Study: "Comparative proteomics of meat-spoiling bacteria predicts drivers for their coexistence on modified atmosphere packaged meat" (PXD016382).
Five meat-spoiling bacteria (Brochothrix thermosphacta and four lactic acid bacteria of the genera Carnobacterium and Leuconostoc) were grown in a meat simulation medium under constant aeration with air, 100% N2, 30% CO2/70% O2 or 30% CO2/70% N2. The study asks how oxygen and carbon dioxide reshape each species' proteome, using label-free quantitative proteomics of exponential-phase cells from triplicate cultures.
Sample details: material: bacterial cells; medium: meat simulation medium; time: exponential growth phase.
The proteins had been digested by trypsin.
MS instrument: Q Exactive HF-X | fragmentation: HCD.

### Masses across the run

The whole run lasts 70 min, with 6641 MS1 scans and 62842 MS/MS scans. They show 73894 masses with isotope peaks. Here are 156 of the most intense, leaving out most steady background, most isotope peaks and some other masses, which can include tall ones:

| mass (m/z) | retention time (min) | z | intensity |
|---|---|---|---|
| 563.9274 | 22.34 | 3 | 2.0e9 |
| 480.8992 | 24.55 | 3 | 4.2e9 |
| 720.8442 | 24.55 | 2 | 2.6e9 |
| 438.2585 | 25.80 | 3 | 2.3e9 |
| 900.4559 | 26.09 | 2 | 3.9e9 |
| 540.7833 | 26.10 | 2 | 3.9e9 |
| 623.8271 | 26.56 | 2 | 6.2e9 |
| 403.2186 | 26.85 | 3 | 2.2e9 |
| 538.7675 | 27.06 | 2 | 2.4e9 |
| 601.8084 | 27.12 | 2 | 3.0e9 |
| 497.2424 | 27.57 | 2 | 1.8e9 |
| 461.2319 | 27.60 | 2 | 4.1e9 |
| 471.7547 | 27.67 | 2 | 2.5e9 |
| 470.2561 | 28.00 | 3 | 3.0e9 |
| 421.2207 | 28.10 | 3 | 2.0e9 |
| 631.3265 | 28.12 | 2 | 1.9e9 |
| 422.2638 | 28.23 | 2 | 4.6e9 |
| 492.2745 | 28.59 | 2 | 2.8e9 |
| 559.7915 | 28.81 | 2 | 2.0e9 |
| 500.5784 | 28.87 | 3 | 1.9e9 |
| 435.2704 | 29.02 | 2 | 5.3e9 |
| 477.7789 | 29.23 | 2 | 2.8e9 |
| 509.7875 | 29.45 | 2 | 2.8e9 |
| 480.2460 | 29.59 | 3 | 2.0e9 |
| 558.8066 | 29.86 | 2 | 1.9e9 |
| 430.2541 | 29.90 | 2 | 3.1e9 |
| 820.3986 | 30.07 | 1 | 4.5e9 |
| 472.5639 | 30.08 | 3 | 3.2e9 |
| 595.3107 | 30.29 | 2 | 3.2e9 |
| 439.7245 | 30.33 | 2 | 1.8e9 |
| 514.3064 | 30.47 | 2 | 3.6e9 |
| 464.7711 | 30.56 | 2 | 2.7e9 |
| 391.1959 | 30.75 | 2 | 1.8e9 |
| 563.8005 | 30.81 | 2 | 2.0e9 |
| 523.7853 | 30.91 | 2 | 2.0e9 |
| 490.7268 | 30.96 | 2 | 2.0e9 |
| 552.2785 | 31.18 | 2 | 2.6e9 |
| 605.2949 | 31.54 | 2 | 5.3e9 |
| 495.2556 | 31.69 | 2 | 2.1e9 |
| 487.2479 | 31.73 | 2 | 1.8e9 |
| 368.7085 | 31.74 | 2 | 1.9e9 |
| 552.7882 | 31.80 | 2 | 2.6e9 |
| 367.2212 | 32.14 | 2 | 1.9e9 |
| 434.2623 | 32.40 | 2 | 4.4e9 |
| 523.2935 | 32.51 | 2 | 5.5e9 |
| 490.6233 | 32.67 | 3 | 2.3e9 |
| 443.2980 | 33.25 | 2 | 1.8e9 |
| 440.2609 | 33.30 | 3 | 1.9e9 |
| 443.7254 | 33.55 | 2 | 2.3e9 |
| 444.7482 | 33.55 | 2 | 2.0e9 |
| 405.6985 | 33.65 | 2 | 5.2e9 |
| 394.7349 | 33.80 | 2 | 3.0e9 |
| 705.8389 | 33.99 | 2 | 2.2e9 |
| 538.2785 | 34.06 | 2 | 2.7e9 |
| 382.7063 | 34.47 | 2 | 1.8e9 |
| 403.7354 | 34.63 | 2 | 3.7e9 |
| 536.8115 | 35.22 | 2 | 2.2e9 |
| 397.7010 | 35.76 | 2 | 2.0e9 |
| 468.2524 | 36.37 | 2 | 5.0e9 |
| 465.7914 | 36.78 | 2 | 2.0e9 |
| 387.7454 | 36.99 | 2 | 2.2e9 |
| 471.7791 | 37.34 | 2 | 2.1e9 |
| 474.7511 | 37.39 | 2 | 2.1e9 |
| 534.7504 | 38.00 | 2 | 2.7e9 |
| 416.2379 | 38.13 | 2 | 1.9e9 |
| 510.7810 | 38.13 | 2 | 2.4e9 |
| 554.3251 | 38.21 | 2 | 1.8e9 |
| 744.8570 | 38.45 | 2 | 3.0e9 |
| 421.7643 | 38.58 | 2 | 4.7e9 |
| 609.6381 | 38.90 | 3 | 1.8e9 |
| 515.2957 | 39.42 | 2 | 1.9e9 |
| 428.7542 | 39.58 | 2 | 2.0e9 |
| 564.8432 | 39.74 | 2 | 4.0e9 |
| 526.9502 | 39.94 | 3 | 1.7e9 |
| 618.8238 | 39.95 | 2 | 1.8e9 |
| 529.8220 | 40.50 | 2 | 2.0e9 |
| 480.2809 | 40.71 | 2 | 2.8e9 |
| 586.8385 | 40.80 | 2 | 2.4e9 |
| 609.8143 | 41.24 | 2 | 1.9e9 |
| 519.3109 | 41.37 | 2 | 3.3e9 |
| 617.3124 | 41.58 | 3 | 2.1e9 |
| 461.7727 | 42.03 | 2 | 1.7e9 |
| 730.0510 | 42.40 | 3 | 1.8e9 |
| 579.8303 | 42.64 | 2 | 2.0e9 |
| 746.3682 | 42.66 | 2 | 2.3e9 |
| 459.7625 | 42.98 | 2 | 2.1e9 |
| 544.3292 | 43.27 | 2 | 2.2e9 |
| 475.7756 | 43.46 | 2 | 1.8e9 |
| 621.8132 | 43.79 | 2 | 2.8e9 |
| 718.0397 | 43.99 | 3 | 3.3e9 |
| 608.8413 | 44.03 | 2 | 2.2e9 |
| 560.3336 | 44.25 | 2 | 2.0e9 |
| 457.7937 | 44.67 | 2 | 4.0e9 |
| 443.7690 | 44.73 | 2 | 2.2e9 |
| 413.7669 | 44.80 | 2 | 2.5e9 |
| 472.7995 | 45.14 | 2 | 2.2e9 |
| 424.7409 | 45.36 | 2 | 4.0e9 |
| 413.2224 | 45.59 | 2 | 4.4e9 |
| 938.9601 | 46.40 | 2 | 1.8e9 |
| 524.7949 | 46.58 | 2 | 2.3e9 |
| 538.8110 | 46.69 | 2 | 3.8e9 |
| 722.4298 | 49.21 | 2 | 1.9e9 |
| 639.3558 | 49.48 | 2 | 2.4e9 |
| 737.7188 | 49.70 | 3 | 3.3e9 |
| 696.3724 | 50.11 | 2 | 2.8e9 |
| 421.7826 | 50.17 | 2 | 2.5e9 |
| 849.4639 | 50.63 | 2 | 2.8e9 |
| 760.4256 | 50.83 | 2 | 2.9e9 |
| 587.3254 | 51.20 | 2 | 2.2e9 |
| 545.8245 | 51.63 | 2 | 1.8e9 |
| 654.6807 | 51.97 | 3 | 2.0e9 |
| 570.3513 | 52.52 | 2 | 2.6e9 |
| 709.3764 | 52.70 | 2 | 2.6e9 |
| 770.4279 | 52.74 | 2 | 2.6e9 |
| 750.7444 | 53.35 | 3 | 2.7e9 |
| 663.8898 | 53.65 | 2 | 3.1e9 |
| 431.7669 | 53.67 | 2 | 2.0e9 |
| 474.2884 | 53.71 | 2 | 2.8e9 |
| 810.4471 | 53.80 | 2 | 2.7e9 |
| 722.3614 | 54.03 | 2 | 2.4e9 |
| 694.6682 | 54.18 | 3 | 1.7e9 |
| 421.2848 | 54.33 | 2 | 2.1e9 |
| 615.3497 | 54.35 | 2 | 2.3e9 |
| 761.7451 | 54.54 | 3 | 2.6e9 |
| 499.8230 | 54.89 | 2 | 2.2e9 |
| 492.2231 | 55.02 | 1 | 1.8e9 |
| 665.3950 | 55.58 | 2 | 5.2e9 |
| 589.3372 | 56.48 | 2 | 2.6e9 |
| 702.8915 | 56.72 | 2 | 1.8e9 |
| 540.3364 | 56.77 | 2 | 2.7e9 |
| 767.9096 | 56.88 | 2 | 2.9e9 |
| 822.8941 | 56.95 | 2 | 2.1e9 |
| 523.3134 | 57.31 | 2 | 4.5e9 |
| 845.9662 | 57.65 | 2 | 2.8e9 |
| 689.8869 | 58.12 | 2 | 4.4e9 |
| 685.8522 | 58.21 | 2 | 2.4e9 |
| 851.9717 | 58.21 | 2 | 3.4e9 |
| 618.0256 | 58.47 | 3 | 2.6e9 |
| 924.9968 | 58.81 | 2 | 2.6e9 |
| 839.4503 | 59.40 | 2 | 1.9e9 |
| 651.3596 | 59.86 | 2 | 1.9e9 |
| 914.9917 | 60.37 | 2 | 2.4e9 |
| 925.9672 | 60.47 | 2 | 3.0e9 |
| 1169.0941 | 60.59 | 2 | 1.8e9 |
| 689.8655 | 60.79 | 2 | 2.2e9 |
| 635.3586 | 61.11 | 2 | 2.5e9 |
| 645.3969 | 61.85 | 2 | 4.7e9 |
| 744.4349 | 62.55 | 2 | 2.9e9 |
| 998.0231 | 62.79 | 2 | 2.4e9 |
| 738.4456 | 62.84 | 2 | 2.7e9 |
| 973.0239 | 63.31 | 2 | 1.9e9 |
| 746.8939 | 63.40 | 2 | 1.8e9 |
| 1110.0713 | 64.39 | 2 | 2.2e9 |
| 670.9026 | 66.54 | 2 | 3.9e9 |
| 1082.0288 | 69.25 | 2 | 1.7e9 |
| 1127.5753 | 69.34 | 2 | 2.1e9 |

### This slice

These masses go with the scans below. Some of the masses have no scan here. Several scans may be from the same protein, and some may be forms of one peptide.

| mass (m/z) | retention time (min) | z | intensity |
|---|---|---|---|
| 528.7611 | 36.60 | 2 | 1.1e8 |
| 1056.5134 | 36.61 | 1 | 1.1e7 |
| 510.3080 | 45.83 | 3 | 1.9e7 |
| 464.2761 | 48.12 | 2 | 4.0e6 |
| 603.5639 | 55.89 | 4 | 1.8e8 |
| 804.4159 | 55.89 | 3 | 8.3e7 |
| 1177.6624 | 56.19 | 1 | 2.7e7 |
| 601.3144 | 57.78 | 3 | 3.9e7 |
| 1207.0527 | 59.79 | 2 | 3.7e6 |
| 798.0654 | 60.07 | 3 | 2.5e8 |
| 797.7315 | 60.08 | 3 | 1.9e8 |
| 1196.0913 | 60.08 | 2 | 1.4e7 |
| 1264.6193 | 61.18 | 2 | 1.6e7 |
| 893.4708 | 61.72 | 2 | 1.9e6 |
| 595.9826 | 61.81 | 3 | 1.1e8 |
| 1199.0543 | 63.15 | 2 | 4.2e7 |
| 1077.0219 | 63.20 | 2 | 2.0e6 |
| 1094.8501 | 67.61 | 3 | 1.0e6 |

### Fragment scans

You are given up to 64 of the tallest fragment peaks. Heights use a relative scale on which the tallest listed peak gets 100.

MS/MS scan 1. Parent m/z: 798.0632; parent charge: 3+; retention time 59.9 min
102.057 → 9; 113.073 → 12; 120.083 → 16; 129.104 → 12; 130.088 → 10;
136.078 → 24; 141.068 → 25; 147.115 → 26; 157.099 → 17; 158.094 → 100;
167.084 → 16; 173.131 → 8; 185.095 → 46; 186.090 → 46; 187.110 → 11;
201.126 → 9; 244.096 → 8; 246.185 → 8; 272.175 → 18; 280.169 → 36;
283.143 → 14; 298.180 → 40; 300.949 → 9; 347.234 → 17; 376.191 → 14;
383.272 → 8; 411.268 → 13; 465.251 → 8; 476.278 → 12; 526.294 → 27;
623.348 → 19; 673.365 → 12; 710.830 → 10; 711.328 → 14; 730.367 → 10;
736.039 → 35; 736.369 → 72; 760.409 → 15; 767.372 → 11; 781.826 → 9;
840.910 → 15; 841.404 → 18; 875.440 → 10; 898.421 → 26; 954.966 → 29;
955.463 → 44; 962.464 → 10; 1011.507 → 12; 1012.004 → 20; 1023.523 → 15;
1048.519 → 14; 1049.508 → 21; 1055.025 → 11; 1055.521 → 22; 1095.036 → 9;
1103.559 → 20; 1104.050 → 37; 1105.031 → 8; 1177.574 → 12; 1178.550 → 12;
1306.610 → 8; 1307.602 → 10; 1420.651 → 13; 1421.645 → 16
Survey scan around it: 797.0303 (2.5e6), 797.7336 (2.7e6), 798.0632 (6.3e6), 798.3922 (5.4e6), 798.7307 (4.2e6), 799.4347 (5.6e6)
Fragment assignments: 147.115 = y1, 246.185 = y2, 347.234 = y3, 476.278 = y4, 623.348 = y5, 760.409 = y6, 1048.519 = y9, 1177.574 = y10, 1306.610 = y11, 1420.651 = y12, 710.830 = y12^2+, 767.372 = y13^2+, 840.910 = y14^2+, 898.421 = y15^2+, 954.966 = y16^2+, 1011.507 = y17^2+, 1055.025 = y18^2+, 1103.559 = y19^2+, 736.039 = y19^3+, 186.090 = b2, 283.143 = b3, 129.104 = y1-H2O, 130.088 = y1-NH3, 1095.036 = y19-NH3^2+, 465.251 = b5-H2O, 158.094 = a2, 280.169 = internal PSI-H2O, 298.180 = internal PSI, 376.191 = internal LDF, 411.268 = internal PSIL, 526.294 = internal PSILD, 673.365 = internal PSILDF, 102.057 = imm E, 120.083 = imm F, 711.328 = y12^2+ 13C, 736.369 = y19^3+ 13C, 841.404 = y14^2+ 13C, 955.463 = y16^2+ 13C, 1012.004 = y17^2+ 13C, 1055.521 = y18^2+ 13C, 1307.602 = y11 13C, 1421.645 = y12 13C
Best candidate: NAPSILDFLNEESSNHFETVK at M+1
Conf.: 0.98
Alternative assignments: none
Source protein: Histidine--tRNA ligase (hisS, A0AAW9JWI3)

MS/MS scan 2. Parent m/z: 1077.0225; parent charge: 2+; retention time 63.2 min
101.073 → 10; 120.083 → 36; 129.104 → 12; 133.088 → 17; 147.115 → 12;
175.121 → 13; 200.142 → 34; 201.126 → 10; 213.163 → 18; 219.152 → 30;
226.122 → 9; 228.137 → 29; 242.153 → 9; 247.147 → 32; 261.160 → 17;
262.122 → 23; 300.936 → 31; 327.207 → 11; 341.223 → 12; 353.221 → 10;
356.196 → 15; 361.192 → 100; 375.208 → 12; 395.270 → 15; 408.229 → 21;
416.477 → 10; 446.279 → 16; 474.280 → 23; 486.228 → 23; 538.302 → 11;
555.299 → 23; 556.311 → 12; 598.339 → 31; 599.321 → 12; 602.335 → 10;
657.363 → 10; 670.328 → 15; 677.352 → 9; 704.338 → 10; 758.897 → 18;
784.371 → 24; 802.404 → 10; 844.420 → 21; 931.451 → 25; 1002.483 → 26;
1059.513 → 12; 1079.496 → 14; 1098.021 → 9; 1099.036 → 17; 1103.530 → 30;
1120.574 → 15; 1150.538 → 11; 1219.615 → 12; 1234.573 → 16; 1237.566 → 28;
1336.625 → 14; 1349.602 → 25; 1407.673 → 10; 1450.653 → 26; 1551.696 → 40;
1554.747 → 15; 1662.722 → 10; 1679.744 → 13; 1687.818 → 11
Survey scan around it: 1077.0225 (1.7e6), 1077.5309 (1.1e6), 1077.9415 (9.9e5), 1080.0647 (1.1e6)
Fragment assignments: 147.115 = y1, 261.160 = y2, 408.229 = y3, 555.299 = y4, 670.328 = y5, 784.371 = y6, 931.451 = y7, 1002.483 = y8, 1103.530 = y9, 1234.573 = y10, 1349.602 = y11, 1450.653 = y12, 1551.696 = y13, 1679.744 = y14, 247.147 = b2, 361.192 = b3, 474.280 = b4, 602.335 = b5, 129.104 = y1-H2O, 1662.722 = y14-NH3, 219.152 = a2, 446.279 = a4, 200.142 = internal NL-CO, 228.137 = internal NL, 242.153 = internal LQ, 262.122 = internal FN, 356.196 = internal NLQ, 375.208 = internal FNL, 101.073 = imm Q, 120.083 = imm F
Best candidate: VFNLQTTDMTAFNDFFNK
Conf.: 0.99
Alternative assignments: none
Source protein: Histidine--tRNA ligase (hisS, A0AAW9JWI3)

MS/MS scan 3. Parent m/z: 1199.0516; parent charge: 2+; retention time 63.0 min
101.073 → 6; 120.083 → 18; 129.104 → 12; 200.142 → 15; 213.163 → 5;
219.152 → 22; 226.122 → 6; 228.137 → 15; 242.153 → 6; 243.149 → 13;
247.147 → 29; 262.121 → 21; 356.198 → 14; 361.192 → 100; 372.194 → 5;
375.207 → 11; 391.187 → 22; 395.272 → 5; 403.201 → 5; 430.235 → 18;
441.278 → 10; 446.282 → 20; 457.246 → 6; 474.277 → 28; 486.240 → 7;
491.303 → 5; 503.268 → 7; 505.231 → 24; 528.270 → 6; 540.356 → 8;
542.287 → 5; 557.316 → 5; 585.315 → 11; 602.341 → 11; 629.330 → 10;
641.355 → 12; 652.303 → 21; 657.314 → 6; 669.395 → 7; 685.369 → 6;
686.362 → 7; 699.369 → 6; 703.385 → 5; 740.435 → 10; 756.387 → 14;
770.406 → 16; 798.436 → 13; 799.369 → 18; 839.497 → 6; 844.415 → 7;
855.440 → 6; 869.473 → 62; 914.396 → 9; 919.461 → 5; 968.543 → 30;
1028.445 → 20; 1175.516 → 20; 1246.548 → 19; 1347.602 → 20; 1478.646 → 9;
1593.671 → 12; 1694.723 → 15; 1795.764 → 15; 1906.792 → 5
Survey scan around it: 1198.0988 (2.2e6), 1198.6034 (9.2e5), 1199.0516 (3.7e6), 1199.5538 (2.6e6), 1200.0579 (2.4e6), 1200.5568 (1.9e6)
Against scan 2, the neutral mass is about 244.06 Da heavier. Shared peaks include that scan's b2, b3, b4 and b5. Moved by the same mass: scan 2's y2 to 505.231 (y4 here), y3 to 652.303 (y5 here), y4 to 799.369 (y6 here), y5 to 914.396 (y7 here), y6 to 1028.445 (y8 here).
Fragment assignments: 391.187 = y3, 505.231 = y4, 652.303 = y5, 799.369 = y6, 914.396 = y7, 1028.445 = y8, 1175.516 = y9, 1246.548 = y10, 1347.602 = y11, 1478.646 = y12, 1593.671 = y13, 1694.723 = y14, 1795.764 = y15, 247.147 = b2, 361.192 = b3, 474.277 = b4, 602.341 = b5, 703.385 = b6, 919.461 = b8, 1906.792 = y16-NH3, 457.246 = b4-NH3, 585.315 = b5-NH3, 685.369 = b6-H2O, 686.362 = b6-NH3, 219.152 = a2, 446.282 = a4, 200.142 = internal NL-CO, 228.137 = internal NL, 242.153 = internal LQ, 243.149 = internal NK, 262.121 = internal FN, 356.198 = internal NLQ, 372.194 = internal NKE, 375.207 = internal FNL, 503.268 = internal FNLQ, 101.073 = imm Q, 120.083 = imm F
Best candidate: VFNLQTTDMTAFNDFFNKED
Conf.: 0.99
Alternative assignments: none
Source protein: Histidine--tRNA ligase (hisS, A0AAW9JWI3)

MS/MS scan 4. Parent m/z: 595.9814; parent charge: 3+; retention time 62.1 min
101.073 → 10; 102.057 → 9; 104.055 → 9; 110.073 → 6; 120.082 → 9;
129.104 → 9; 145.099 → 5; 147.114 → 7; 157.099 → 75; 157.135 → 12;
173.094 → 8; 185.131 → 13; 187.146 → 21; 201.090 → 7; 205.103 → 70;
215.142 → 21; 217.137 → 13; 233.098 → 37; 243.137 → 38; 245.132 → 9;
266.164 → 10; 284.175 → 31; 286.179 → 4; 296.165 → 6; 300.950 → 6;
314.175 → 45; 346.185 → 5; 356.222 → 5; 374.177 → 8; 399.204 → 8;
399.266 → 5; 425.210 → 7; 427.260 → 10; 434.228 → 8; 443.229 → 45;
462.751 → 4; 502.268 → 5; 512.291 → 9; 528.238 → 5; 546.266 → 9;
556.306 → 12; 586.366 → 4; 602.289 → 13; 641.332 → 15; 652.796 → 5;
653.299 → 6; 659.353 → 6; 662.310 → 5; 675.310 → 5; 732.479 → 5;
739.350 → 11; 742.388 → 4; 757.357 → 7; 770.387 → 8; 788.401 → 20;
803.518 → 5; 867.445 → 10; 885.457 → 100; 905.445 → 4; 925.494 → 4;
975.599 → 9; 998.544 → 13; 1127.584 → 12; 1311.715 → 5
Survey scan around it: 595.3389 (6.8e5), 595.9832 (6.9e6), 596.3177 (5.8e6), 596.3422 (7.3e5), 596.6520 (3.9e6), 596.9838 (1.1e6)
Fragment assignments: 147.114 = y1, 284.175 = y2, 399.204 = y3, 512.291 = y4, 641.332 = y5, 885.457 = y7, 443.229 = y7^2+, 998.544 = y8, 1127.584 = y9, 1311.715 = y11, 233.098 = b2, 346.185 = b3, 546.266 = b5, 659.353 = b6, 788.401 = b7, 129.104 = y1-H2O, 266.164 = y2-H2O, 867.445 = y7-H2O, 434.228 = y7-H2O^2+, 770.387 = b7-H2O, 205.103 = a2, 157.135 = internal AL-CO, 173.094 = internal EA-CO, 185.131 = internal AL, 201.090 = internal EA, 215.142 = internal LE-CO, 217.137 = internal PF-CO, 243.137 = internal LE, 245.132 = internal PF, 296.165 = internal LEA-H2O, 314.175 = internal LEA, 356.222 = internal LEI, 374.177 = internal MLE, 427.260 = internal LEAL, 602.289 = internal PFEID, 739.350 = internal PFEIDH, 102.057 = imm E, 104.055 = imm M, 110.073 = imm H, 120.082 = imm F
Best candidate: TMLEALEIPFEIDHK
Conf.: 0.99
Alternative assignments: none
Source protein: Histidine--tRNA ligase (hisS, A0AAW9JWI3)

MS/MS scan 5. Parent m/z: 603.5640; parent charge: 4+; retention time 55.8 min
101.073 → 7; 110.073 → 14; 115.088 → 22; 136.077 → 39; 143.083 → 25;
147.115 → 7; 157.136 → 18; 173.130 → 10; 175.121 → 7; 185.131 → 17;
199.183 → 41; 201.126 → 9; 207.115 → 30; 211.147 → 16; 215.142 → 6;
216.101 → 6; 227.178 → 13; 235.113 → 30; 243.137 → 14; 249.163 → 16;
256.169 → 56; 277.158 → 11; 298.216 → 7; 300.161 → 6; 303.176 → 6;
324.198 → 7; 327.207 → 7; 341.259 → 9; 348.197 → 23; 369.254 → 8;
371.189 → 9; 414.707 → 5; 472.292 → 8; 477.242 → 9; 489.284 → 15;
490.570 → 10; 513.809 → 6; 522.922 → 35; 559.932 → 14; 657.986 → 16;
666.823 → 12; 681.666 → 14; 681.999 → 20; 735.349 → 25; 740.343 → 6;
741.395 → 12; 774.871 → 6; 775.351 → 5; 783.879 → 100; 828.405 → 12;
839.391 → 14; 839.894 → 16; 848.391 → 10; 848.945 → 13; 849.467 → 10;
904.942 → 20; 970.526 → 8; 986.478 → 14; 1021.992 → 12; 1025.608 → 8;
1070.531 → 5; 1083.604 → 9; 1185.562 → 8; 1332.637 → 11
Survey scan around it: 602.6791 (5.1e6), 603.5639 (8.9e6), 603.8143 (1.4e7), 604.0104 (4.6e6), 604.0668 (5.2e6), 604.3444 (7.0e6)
Fragment assignments: 175.121 = y1, 489.284 = y4, 371.189 = y6^2+, 828.405 = y7, 414.707 = y7^2+, 1070.531 = y9, 1185.562 = y10, 1332.637 = y11, 666.823 = y11^2+, 735.349 = y12^2+, 490.570 = y12^3+, 783.879 = y13^2+, 522.922 = y13^3+, 848.391 = y14^2+, 904.942 = y15^2+, 986.478 = y16^2+, 657.986 = y16^3+, 1021.992 = y17^2+, 681.666 = y17^3+, 143.083 = b2, 256.169 = b3, 369.254 = b4, 774.871 = y13-H2O^2+, 839.391 = y14-H2O^2+, 839.894 = y14-NH3^2+, 115.088 = a2, 341.259 = a4, 157.136 = internal AL-CO, 173.130 = internal LS-CO, 185.131 = internal AL, 199.183 = internal LI-CO, 201.126 = internal LS, 207.115 = internal AY-CO, 215.142 = internal LE-CO, 216.101 = internal SQ, 227.178 = internal LI, 235.113 = internal AY, 243.137 = internal LE, 249.163 = internal YL-CO, 277.158 = internal YL, 298.216 = internal ALI, 348.197 = internal IAY, 477.242 = internal AYLE, 101.073 = imm Q, 110.073 = imm H, 136.077 = imm Y, 681.999 = y17^3+ 13C
Best candidate: AALIAYLEPHFDELSHDSQVR
Conf.: 0.99
Alternative assignments: none
Source protein: Histidine--tRNA ligase (hisS, A0AAW9JWI3)

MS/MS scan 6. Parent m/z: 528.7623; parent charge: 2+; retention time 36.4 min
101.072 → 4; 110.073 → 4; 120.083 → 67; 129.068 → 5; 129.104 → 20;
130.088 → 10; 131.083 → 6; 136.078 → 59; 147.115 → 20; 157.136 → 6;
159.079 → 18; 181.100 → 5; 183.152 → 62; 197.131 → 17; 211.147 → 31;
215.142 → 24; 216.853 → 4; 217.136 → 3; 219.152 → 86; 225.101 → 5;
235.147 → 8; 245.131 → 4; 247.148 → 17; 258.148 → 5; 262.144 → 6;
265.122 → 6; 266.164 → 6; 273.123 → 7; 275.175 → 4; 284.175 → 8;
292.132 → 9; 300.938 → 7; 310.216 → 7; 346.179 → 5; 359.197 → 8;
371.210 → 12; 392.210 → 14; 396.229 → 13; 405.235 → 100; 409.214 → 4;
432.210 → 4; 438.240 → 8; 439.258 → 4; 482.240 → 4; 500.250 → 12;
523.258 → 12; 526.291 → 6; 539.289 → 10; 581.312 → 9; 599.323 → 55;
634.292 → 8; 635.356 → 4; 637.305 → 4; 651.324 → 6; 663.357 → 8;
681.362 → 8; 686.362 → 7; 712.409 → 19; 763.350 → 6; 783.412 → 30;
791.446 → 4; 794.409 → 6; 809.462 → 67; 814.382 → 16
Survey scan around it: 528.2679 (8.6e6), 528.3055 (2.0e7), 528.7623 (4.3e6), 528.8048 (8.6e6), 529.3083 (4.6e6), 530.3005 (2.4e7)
Fragment assignments: 147.115 = y1, 262.144 = y2, 409.214 = y3, 523.258 = y4, 651.324 = y5, 814.382 = y6, 129.104 = y1-H2O, 130.088 = y1-NH3, 634.292 = y5-NH3, 215.142 = a2, 101.072 = imm Q, 120.083 = imm F, 136.078 = imm Y
Best candidate: EIYQNFDK
Conf.: 0.99
Alternative assignments: none
Source protein: Histidine--tRNA ligase (hisS, A0AAW9JWI3)

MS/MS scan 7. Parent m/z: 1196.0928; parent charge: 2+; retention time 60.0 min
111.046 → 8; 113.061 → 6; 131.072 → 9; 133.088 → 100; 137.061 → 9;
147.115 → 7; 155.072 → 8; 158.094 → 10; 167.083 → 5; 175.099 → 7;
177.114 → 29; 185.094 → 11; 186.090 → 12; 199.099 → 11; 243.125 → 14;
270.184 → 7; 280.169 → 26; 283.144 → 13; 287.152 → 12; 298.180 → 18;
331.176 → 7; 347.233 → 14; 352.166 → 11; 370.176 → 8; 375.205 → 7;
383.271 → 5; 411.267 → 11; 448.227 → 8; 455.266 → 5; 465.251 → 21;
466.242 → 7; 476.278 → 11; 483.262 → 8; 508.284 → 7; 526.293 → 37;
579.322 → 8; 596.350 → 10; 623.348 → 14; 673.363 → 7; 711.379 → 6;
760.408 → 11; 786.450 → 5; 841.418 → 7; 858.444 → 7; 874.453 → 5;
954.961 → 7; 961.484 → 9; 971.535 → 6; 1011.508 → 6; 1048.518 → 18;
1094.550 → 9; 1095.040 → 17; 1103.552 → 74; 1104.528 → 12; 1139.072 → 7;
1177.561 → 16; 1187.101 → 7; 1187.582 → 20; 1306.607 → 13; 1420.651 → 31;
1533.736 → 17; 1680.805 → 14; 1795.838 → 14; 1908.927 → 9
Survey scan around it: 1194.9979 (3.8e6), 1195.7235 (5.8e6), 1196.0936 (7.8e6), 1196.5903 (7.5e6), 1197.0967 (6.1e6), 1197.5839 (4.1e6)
Fragment assignments: 147.115 = y1, 347.233 = y3, 476.278 = y4, 623.348 = y5, 760.408 = y6, 874.453 = y7, 961.484 = y8, 1048.518 = y9, 1177.561 = y10, 1306.607 = y11, 1420.651 = y12, 1533.736 = y13, 1680.805 = y14, 1795.838 = y15, 1908.927 = y16, 954.961 = y16^2+, 1011.508 = y17^2+, 1103.552 = y19^2+, 1139.072 = y20^2+, 186.090 = b2, 283.144 = b3, 370.176 = b4, 483.262 = b5, 596.350 = b6, 711.379 = b7, 858.444 = b8, 971.535 = b9, 1094.550 = y19-H2O^2+, 1095.040 = y19-NH3^2+, 352.166 = b4-H2O, 465.251 = b5-H2O, 579.322 = b6-NH3, 841.418 = b8-NH3, 158.094 = a2, 455.266 = a5, 1187.582 = precursor-NH3^2+, 167.083 = internal PS-H2O, 185.094 = internal PS, 280.169 = internal PSI-H2O, 298.180 = internal PSI, 375.205 = internal FLN, 411.267 = internal PSIL, 526.293 = internal PSILD, 673.363 = internal PSILDF
Best candidate: NAPSILDFLNEESSNHFETVK
Conf.: 0.99
Alternative assignments: none
Source protein: Histidine--tRNA ligase (hisS, A0AAW9JWI3)

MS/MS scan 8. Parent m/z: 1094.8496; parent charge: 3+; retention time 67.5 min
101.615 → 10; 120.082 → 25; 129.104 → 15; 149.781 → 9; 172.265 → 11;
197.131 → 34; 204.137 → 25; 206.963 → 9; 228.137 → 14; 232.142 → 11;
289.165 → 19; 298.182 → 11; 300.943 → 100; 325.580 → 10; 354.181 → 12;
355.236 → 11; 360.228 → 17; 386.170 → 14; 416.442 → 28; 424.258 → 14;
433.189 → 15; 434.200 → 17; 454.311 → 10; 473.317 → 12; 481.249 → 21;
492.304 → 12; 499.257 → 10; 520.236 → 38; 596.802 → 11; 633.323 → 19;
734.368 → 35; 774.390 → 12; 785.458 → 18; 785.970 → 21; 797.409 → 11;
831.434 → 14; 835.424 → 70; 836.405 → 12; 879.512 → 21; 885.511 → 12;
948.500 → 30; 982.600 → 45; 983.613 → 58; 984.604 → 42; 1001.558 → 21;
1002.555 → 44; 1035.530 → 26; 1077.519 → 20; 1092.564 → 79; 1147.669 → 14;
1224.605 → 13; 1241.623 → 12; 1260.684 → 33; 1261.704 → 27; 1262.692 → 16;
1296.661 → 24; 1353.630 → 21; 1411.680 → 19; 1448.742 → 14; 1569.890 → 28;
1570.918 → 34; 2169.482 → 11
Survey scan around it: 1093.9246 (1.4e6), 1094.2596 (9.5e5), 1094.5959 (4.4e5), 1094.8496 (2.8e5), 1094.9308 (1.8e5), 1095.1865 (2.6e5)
Fragment assignments: 232.142 = y2, 289.165 = y3, 520.236 = y5, 633.323 = y6, 734.368 = y7, 835.424 = y8, 948.500 = y9, 1035.530 = y10, 1092.564 = y11, 1296.661 = y13, 1411.680 = y14, 1077.519 = b9, 1224.605 = b10, 1353.630 = b11, 120.082 = imm F
Best candidate: GLDYYNHTIFEIMSDADGFGSLTTLC[Carbamidomethyl]AGGR at M+1
Conf.: 0.90
Alternative assignments: none
Source protein: Histidine--tRNA ligase (hisS, A0AAW9JWI3)

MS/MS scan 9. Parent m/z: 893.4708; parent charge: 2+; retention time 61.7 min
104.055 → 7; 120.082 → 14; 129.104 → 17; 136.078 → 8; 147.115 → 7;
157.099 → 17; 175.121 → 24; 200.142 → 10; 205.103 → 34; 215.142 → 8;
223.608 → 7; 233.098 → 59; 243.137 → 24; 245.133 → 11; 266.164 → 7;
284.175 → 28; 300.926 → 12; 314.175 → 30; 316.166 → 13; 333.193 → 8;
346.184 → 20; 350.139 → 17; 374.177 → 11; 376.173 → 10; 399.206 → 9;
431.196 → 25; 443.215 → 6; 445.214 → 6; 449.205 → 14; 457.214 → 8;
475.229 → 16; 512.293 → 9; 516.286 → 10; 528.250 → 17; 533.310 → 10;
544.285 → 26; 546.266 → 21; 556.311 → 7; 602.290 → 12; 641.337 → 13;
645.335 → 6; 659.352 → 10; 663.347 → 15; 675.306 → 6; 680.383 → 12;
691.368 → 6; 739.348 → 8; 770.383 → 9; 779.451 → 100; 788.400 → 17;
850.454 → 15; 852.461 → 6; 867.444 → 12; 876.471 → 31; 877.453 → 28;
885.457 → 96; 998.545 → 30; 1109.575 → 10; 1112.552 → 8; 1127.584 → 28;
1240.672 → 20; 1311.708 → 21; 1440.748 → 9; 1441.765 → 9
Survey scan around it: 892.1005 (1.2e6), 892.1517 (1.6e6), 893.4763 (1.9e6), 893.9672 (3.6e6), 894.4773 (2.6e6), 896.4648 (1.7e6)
Same neutral mass as scan 4, at another charge and at about the same time. Shared peaks include that scan's y2, y3, y4, y5, y7, y8, y9 and y11.
Fragment assignments: 147.115 = y1, 284.175 = y2, 399.206 = y3, 512.293 = y4, 641.337 = y5, 885.457 = y7, 998.545 = y8, 1127.584 = y9, 1240.672 = y10, 1311.708 = y11, 1440.748 = y12, 233.098 = b2, 346.184 = b3, 475.229 = b4, 546.266 = b5, 659.352 = b6, 788.400 = b7, 129.104 = y1-H2O, 266.164 = y2-H2O, 867.444 = y7-H2O, 1109.575 = y9-H2O, 457.214 = b4-H2O, 528.250 = b5-H2O, 770.383 = b7-H2O, 205.103 = a2, 215.142 = internal LE-CO, 243.137 = internal LE, 245.133 = internal ML, 314.175 = internal LEA, 374.177 = internal MLE, 445.214 = internal MLEA, 602.290 = internal PFEID, 739.348 = internal PFEIDH, 104.055 = imm M, 120.082 = imm F
Best candidate: TMLEALEIPFEIDHK
Conf.: 0.99
Alternative assignments: none
Source protein: Histidine--tRNA ligase (hisS, A0AAW9JWI3)

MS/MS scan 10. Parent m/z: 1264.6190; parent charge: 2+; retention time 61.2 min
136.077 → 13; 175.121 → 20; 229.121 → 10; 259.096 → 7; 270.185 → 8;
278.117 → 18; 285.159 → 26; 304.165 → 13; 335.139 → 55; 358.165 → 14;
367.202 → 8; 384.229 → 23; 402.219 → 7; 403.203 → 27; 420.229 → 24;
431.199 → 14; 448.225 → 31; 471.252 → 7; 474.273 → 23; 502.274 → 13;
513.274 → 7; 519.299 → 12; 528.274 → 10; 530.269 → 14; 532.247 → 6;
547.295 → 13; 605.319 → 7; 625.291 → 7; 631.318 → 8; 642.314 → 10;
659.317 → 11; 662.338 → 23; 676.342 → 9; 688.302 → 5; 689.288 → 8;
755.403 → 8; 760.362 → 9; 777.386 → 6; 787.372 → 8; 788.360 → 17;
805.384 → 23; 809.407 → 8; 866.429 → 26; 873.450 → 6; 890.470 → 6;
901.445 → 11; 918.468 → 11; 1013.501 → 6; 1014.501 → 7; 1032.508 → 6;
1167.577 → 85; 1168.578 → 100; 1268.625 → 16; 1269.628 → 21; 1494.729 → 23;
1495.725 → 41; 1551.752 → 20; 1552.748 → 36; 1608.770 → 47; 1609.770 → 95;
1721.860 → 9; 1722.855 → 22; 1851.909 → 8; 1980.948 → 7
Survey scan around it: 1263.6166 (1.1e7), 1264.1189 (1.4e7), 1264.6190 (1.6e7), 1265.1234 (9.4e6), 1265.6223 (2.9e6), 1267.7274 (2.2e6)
Fragment assignments: 175.121 = y1, 304.165 = y2, 474.273 = y4, 605.319 = y5, 662.338 = y6, 809.407 = y7, 866.429 = y8, 1013.501 = y9, 1167.577 = y11, 1268.625 = y12, 1494.729 = y14, 1551.752 = y15, 1608.770 = y16, 1721.860 = y17, 278.117 = b2, 335.139 = b3, 448.225 = b4, 547.295 = b5, 676.342 = b6, 805.384 = b7, 918.468 = b8, 1032.508 = b10, 431.199 = b4-NH3, 530.269 = b5-NH3, 659.317 = b6-NH3, 787.372 = b7-H2O, 788.360 = b7-NH3, 901.445 = b8-NH3, 1014.501 = b10-H2O, 1495.725 = b15-H2O, 420.229 = a4, 519.299 = a5, 777.386 = a7, 890.470 = a8, 229.121 = internal VE, 259.096 = internal EE, 270.185 = internal GLV, 285.159 = internal NGL, 358.165 = internal VEE, 384.229 = internal NGLV, 403.203 = internal TPGF, 471.252 = internal LVEE, 136.077 = imm Y, 1168.578 = y11 13C, 1269.628 = y12 13C, 1552.748 = y15 13C, 1609.770 = y16 13C, 1722.855 = y17 13C
Best candidate: YNGLVEEIGGPETPGFGFGMGLER at M+2
Conf.: 0.98
Alternative assignments: none
Source protein: Histidine--tRNA ligase (hisS, A0AAW9JWI3)

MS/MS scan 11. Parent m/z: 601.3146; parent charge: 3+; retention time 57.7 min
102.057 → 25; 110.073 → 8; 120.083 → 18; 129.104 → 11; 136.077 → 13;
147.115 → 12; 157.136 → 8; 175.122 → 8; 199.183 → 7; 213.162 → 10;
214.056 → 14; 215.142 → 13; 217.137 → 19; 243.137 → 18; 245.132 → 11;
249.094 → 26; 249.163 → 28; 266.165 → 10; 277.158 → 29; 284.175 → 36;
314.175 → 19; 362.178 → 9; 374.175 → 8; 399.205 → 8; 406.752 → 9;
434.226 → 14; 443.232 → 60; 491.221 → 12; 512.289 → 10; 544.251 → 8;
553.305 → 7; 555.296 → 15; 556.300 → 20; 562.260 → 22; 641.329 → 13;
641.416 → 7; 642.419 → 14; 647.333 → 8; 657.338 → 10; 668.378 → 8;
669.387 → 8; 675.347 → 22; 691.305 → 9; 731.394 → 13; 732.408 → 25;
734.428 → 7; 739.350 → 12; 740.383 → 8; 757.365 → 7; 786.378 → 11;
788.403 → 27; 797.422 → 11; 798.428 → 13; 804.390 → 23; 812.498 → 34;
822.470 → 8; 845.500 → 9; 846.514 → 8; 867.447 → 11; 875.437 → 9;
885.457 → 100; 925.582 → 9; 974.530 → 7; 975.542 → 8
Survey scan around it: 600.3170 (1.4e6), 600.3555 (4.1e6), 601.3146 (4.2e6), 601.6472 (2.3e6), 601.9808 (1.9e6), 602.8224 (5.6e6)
Compared with scan 9, the neutral mass is about 15.99 Da heavier. Shared peaks include that scan's y1, y2, y3, y4, y5 and y7. Moved by the same mass: that scan's b2 to 249.094, b3 to 362.178, b4 to 491.221, b5 to 562.260, b6 to 675.347.
Fragment assignments: 147.115 = y1, 284.175 = y2, 399.205 = y3, 512.289 = y4, 641.329 = y5, 788.403 = y6, 885.457 = y7, 443.232 = y7^2+, 249.094 = b2, 362.178 = b3, 491.221 = b4, 562.260 = b5, 675.347 = b6, 804.390 = b7, 129.104 = y1-H2O, 266.165 = y2-H2O, 867.447 = y7-H2O, 434.226 = y7-H2O^2+, 555.296 = y9-H2O^2+, 544.251 = b5-H2O, 657.338 = b6-H2O, 786.378 = b7-H2O, 215.142 = internal LE-CO, 217.137 = internal PF-CO, 243.137 = internal LE, 245.132 = internal PF, 314.175 = internal LEA, 374.175 = internal PFE, 739.350 = internal PFEIDH, 102.057 = imm E, 110.073 = imm H, 120.083 = imm F
Best candidate: TM[Oxidation]LEALEIPFEIDHK
Conf.: 0.99
Alternative assignments: none
Source protein: Histidine--tRNA ligase (hisS, A0AAW9JWI3)

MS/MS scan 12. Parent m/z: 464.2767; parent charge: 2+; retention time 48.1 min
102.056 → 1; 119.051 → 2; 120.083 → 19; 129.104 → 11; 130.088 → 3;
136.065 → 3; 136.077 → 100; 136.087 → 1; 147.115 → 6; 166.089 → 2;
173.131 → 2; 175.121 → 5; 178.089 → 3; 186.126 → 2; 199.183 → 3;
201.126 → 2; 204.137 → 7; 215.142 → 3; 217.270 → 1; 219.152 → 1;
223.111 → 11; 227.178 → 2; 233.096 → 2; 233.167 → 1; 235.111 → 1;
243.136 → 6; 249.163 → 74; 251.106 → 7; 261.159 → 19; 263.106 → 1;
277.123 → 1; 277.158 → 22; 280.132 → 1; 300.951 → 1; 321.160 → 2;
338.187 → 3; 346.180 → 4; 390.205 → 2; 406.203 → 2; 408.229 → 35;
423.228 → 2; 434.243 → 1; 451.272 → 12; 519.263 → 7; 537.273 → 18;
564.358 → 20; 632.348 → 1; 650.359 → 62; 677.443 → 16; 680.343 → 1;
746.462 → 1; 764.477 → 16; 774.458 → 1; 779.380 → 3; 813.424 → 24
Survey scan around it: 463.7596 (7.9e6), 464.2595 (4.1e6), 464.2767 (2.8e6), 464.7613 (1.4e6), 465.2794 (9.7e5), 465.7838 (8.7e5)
Fragment assignments: 175.121 = y1, 338.187 = y2, 451.272 = y3, 564.358 = y4, 677.443 = y5, 764.477 = y6, 251.106 = b2, 321.160 = y2-NH3, 434.243 = y3-NH3, 746.462 = y6-H2O, 233.096 = b2-H2O, 346.180 = b3-H2O, 223.111 = a2, 136.077 = imm Y
Best candidate: YSLILYR
Conf.: 0.99
Alternative assignments: none
Source protein: RepB protein (CKN69_13220, A0A7Z8CWC4)

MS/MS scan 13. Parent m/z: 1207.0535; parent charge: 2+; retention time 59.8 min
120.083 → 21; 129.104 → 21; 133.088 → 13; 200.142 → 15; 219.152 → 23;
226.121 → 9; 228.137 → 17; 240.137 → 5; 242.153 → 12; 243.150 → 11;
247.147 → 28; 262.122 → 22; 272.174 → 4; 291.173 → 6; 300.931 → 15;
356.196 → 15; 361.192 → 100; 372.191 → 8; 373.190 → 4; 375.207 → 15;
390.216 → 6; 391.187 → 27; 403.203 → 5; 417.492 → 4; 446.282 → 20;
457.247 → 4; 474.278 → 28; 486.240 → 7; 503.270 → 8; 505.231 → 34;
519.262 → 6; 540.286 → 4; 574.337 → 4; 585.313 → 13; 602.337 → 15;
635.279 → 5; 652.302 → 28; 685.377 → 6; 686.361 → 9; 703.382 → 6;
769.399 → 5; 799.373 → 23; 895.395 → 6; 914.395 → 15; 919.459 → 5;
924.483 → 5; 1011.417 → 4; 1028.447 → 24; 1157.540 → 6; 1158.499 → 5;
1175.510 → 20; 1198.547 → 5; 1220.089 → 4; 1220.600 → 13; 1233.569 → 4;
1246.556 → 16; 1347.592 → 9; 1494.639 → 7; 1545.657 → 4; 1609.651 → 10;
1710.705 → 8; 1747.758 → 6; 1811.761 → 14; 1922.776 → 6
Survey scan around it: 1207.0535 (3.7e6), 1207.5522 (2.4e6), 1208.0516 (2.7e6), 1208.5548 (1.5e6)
Compared with scan 3, this peptide measures about 16.00 Da heavier. Recurring here: that scan's y4, y5, y6, y7, y8, y9, y10 and y11. Shifted by that mass: scan 3's y12 to 1494.639, y13 to 1609.651, y14 to 1710.705, y15 to 1811.761.
Fragment assignments: 391.187 = y3, 505.231 = y4, 652.302 = y5, 799.373 = y6, 914.395 = y7, 1028.447 = y8, 1175.510 = y9, 1246.556 = y10, 1347.592 = y11, 1494.639 = y12, 1609.651 = y13, 1710.705 = y14, 1811.761 = y15, 247.147 = b2, 361.192 = b3, 474.278 = b4, 602.337 = b5, 703.382 = b6, 919.459 = b8, 635.279 = y5-NH3, 1011.417 = y8-NH3, 1158.499 = y9-NH3, 1545.657 = y13-CH4SO, 1747.758 = y15-CH4SO, 1922.776 = y16-NH3, 457.247 = b4-NH3, 585.313 = b5-NH3, 685.377 = b6-H2O, 686.361 = b6-NH3, 219.152 = a2, 446.282 = a4, 574.337 = a5, 1198.547 = precursor-NH3^2+, 200.142 = internal NL-CO, 228.137 = internal NL, 242.153 = internal LQ, 243.150 = internal NK, 262.122 = internal FN, 356.196 = internal NLQ, 372.191 = internal NKE, 375.207 = internal FNL, 390.216 = internal FNK, 503.270 = internal FNLQ, 519.262 = internal FNKE, 120.083 = imm F
Best candidate: VFNLQTTDM[Oxidation]TAFNDFFNKED
Conf.: 0.99
Alternative assignments: none
Source protein: Histidine--tRNA ligase (hisS, A0AAW9JWI3)

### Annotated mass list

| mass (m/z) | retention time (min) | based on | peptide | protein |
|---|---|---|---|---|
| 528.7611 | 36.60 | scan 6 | EIYQNFDK | hisS |
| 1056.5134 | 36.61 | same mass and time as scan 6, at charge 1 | EIYQNFDK | hisS |
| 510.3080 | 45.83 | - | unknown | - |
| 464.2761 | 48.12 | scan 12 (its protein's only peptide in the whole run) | YSLILYR | RepB protein (A0A7Z8CWC4) (rests on one peptide) |
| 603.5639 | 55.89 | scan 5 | AALIAYLEPHFDELSHDSQVR | hisS |
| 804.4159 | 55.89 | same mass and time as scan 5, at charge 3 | AALIAYLEPHFDELSHDSQVR | hisS |
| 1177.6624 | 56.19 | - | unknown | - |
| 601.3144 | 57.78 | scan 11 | TM[Oxidation]LEALEIPFEIDHK | hisS |
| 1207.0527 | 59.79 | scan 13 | VFNLQTTDM[Oxidation]TAFNDFFNKED | hisS |
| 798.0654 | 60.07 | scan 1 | NAPSILDFLNEESSNHFETVK at M+1 | hisS |
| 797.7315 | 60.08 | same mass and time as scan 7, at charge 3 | NAPSILDFLNEESSNHFETVK | hisS |
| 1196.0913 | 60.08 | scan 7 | NAPSILDFLNEESSNHFETVK | hisS |
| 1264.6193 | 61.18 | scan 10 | YNGLVEEIGGPETPGFGFGMGLER at M+2 | hisS |
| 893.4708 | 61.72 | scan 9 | TMLEALEIPFEIDHK | hisS |
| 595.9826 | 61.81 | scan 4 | TMLEALEIPFEIDHK | hisS |
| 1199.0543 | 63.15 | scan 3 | VFNLQTTDMTAFNDFFNKED | hisS |
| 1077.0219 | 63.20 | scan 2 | VFNLQTTDMTAFNDFFNK | hisS |
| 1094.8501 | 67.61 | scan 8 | GLDYYNHTIFEIMSDADGFGSLTTLC[Carbamidomethyl]AGGR at M+1 | hisS |

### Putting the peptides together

- Scans 1, 2, 3, 4, 5, 6, 7, 8, 9, 10, 11 and 13: 8 peptides of Histidine--tRNA ligase (hisS, A0AAW9JWI3). These scans cover residues 179-199, 221-256, 260-313 and 414-441 of its 441 residues.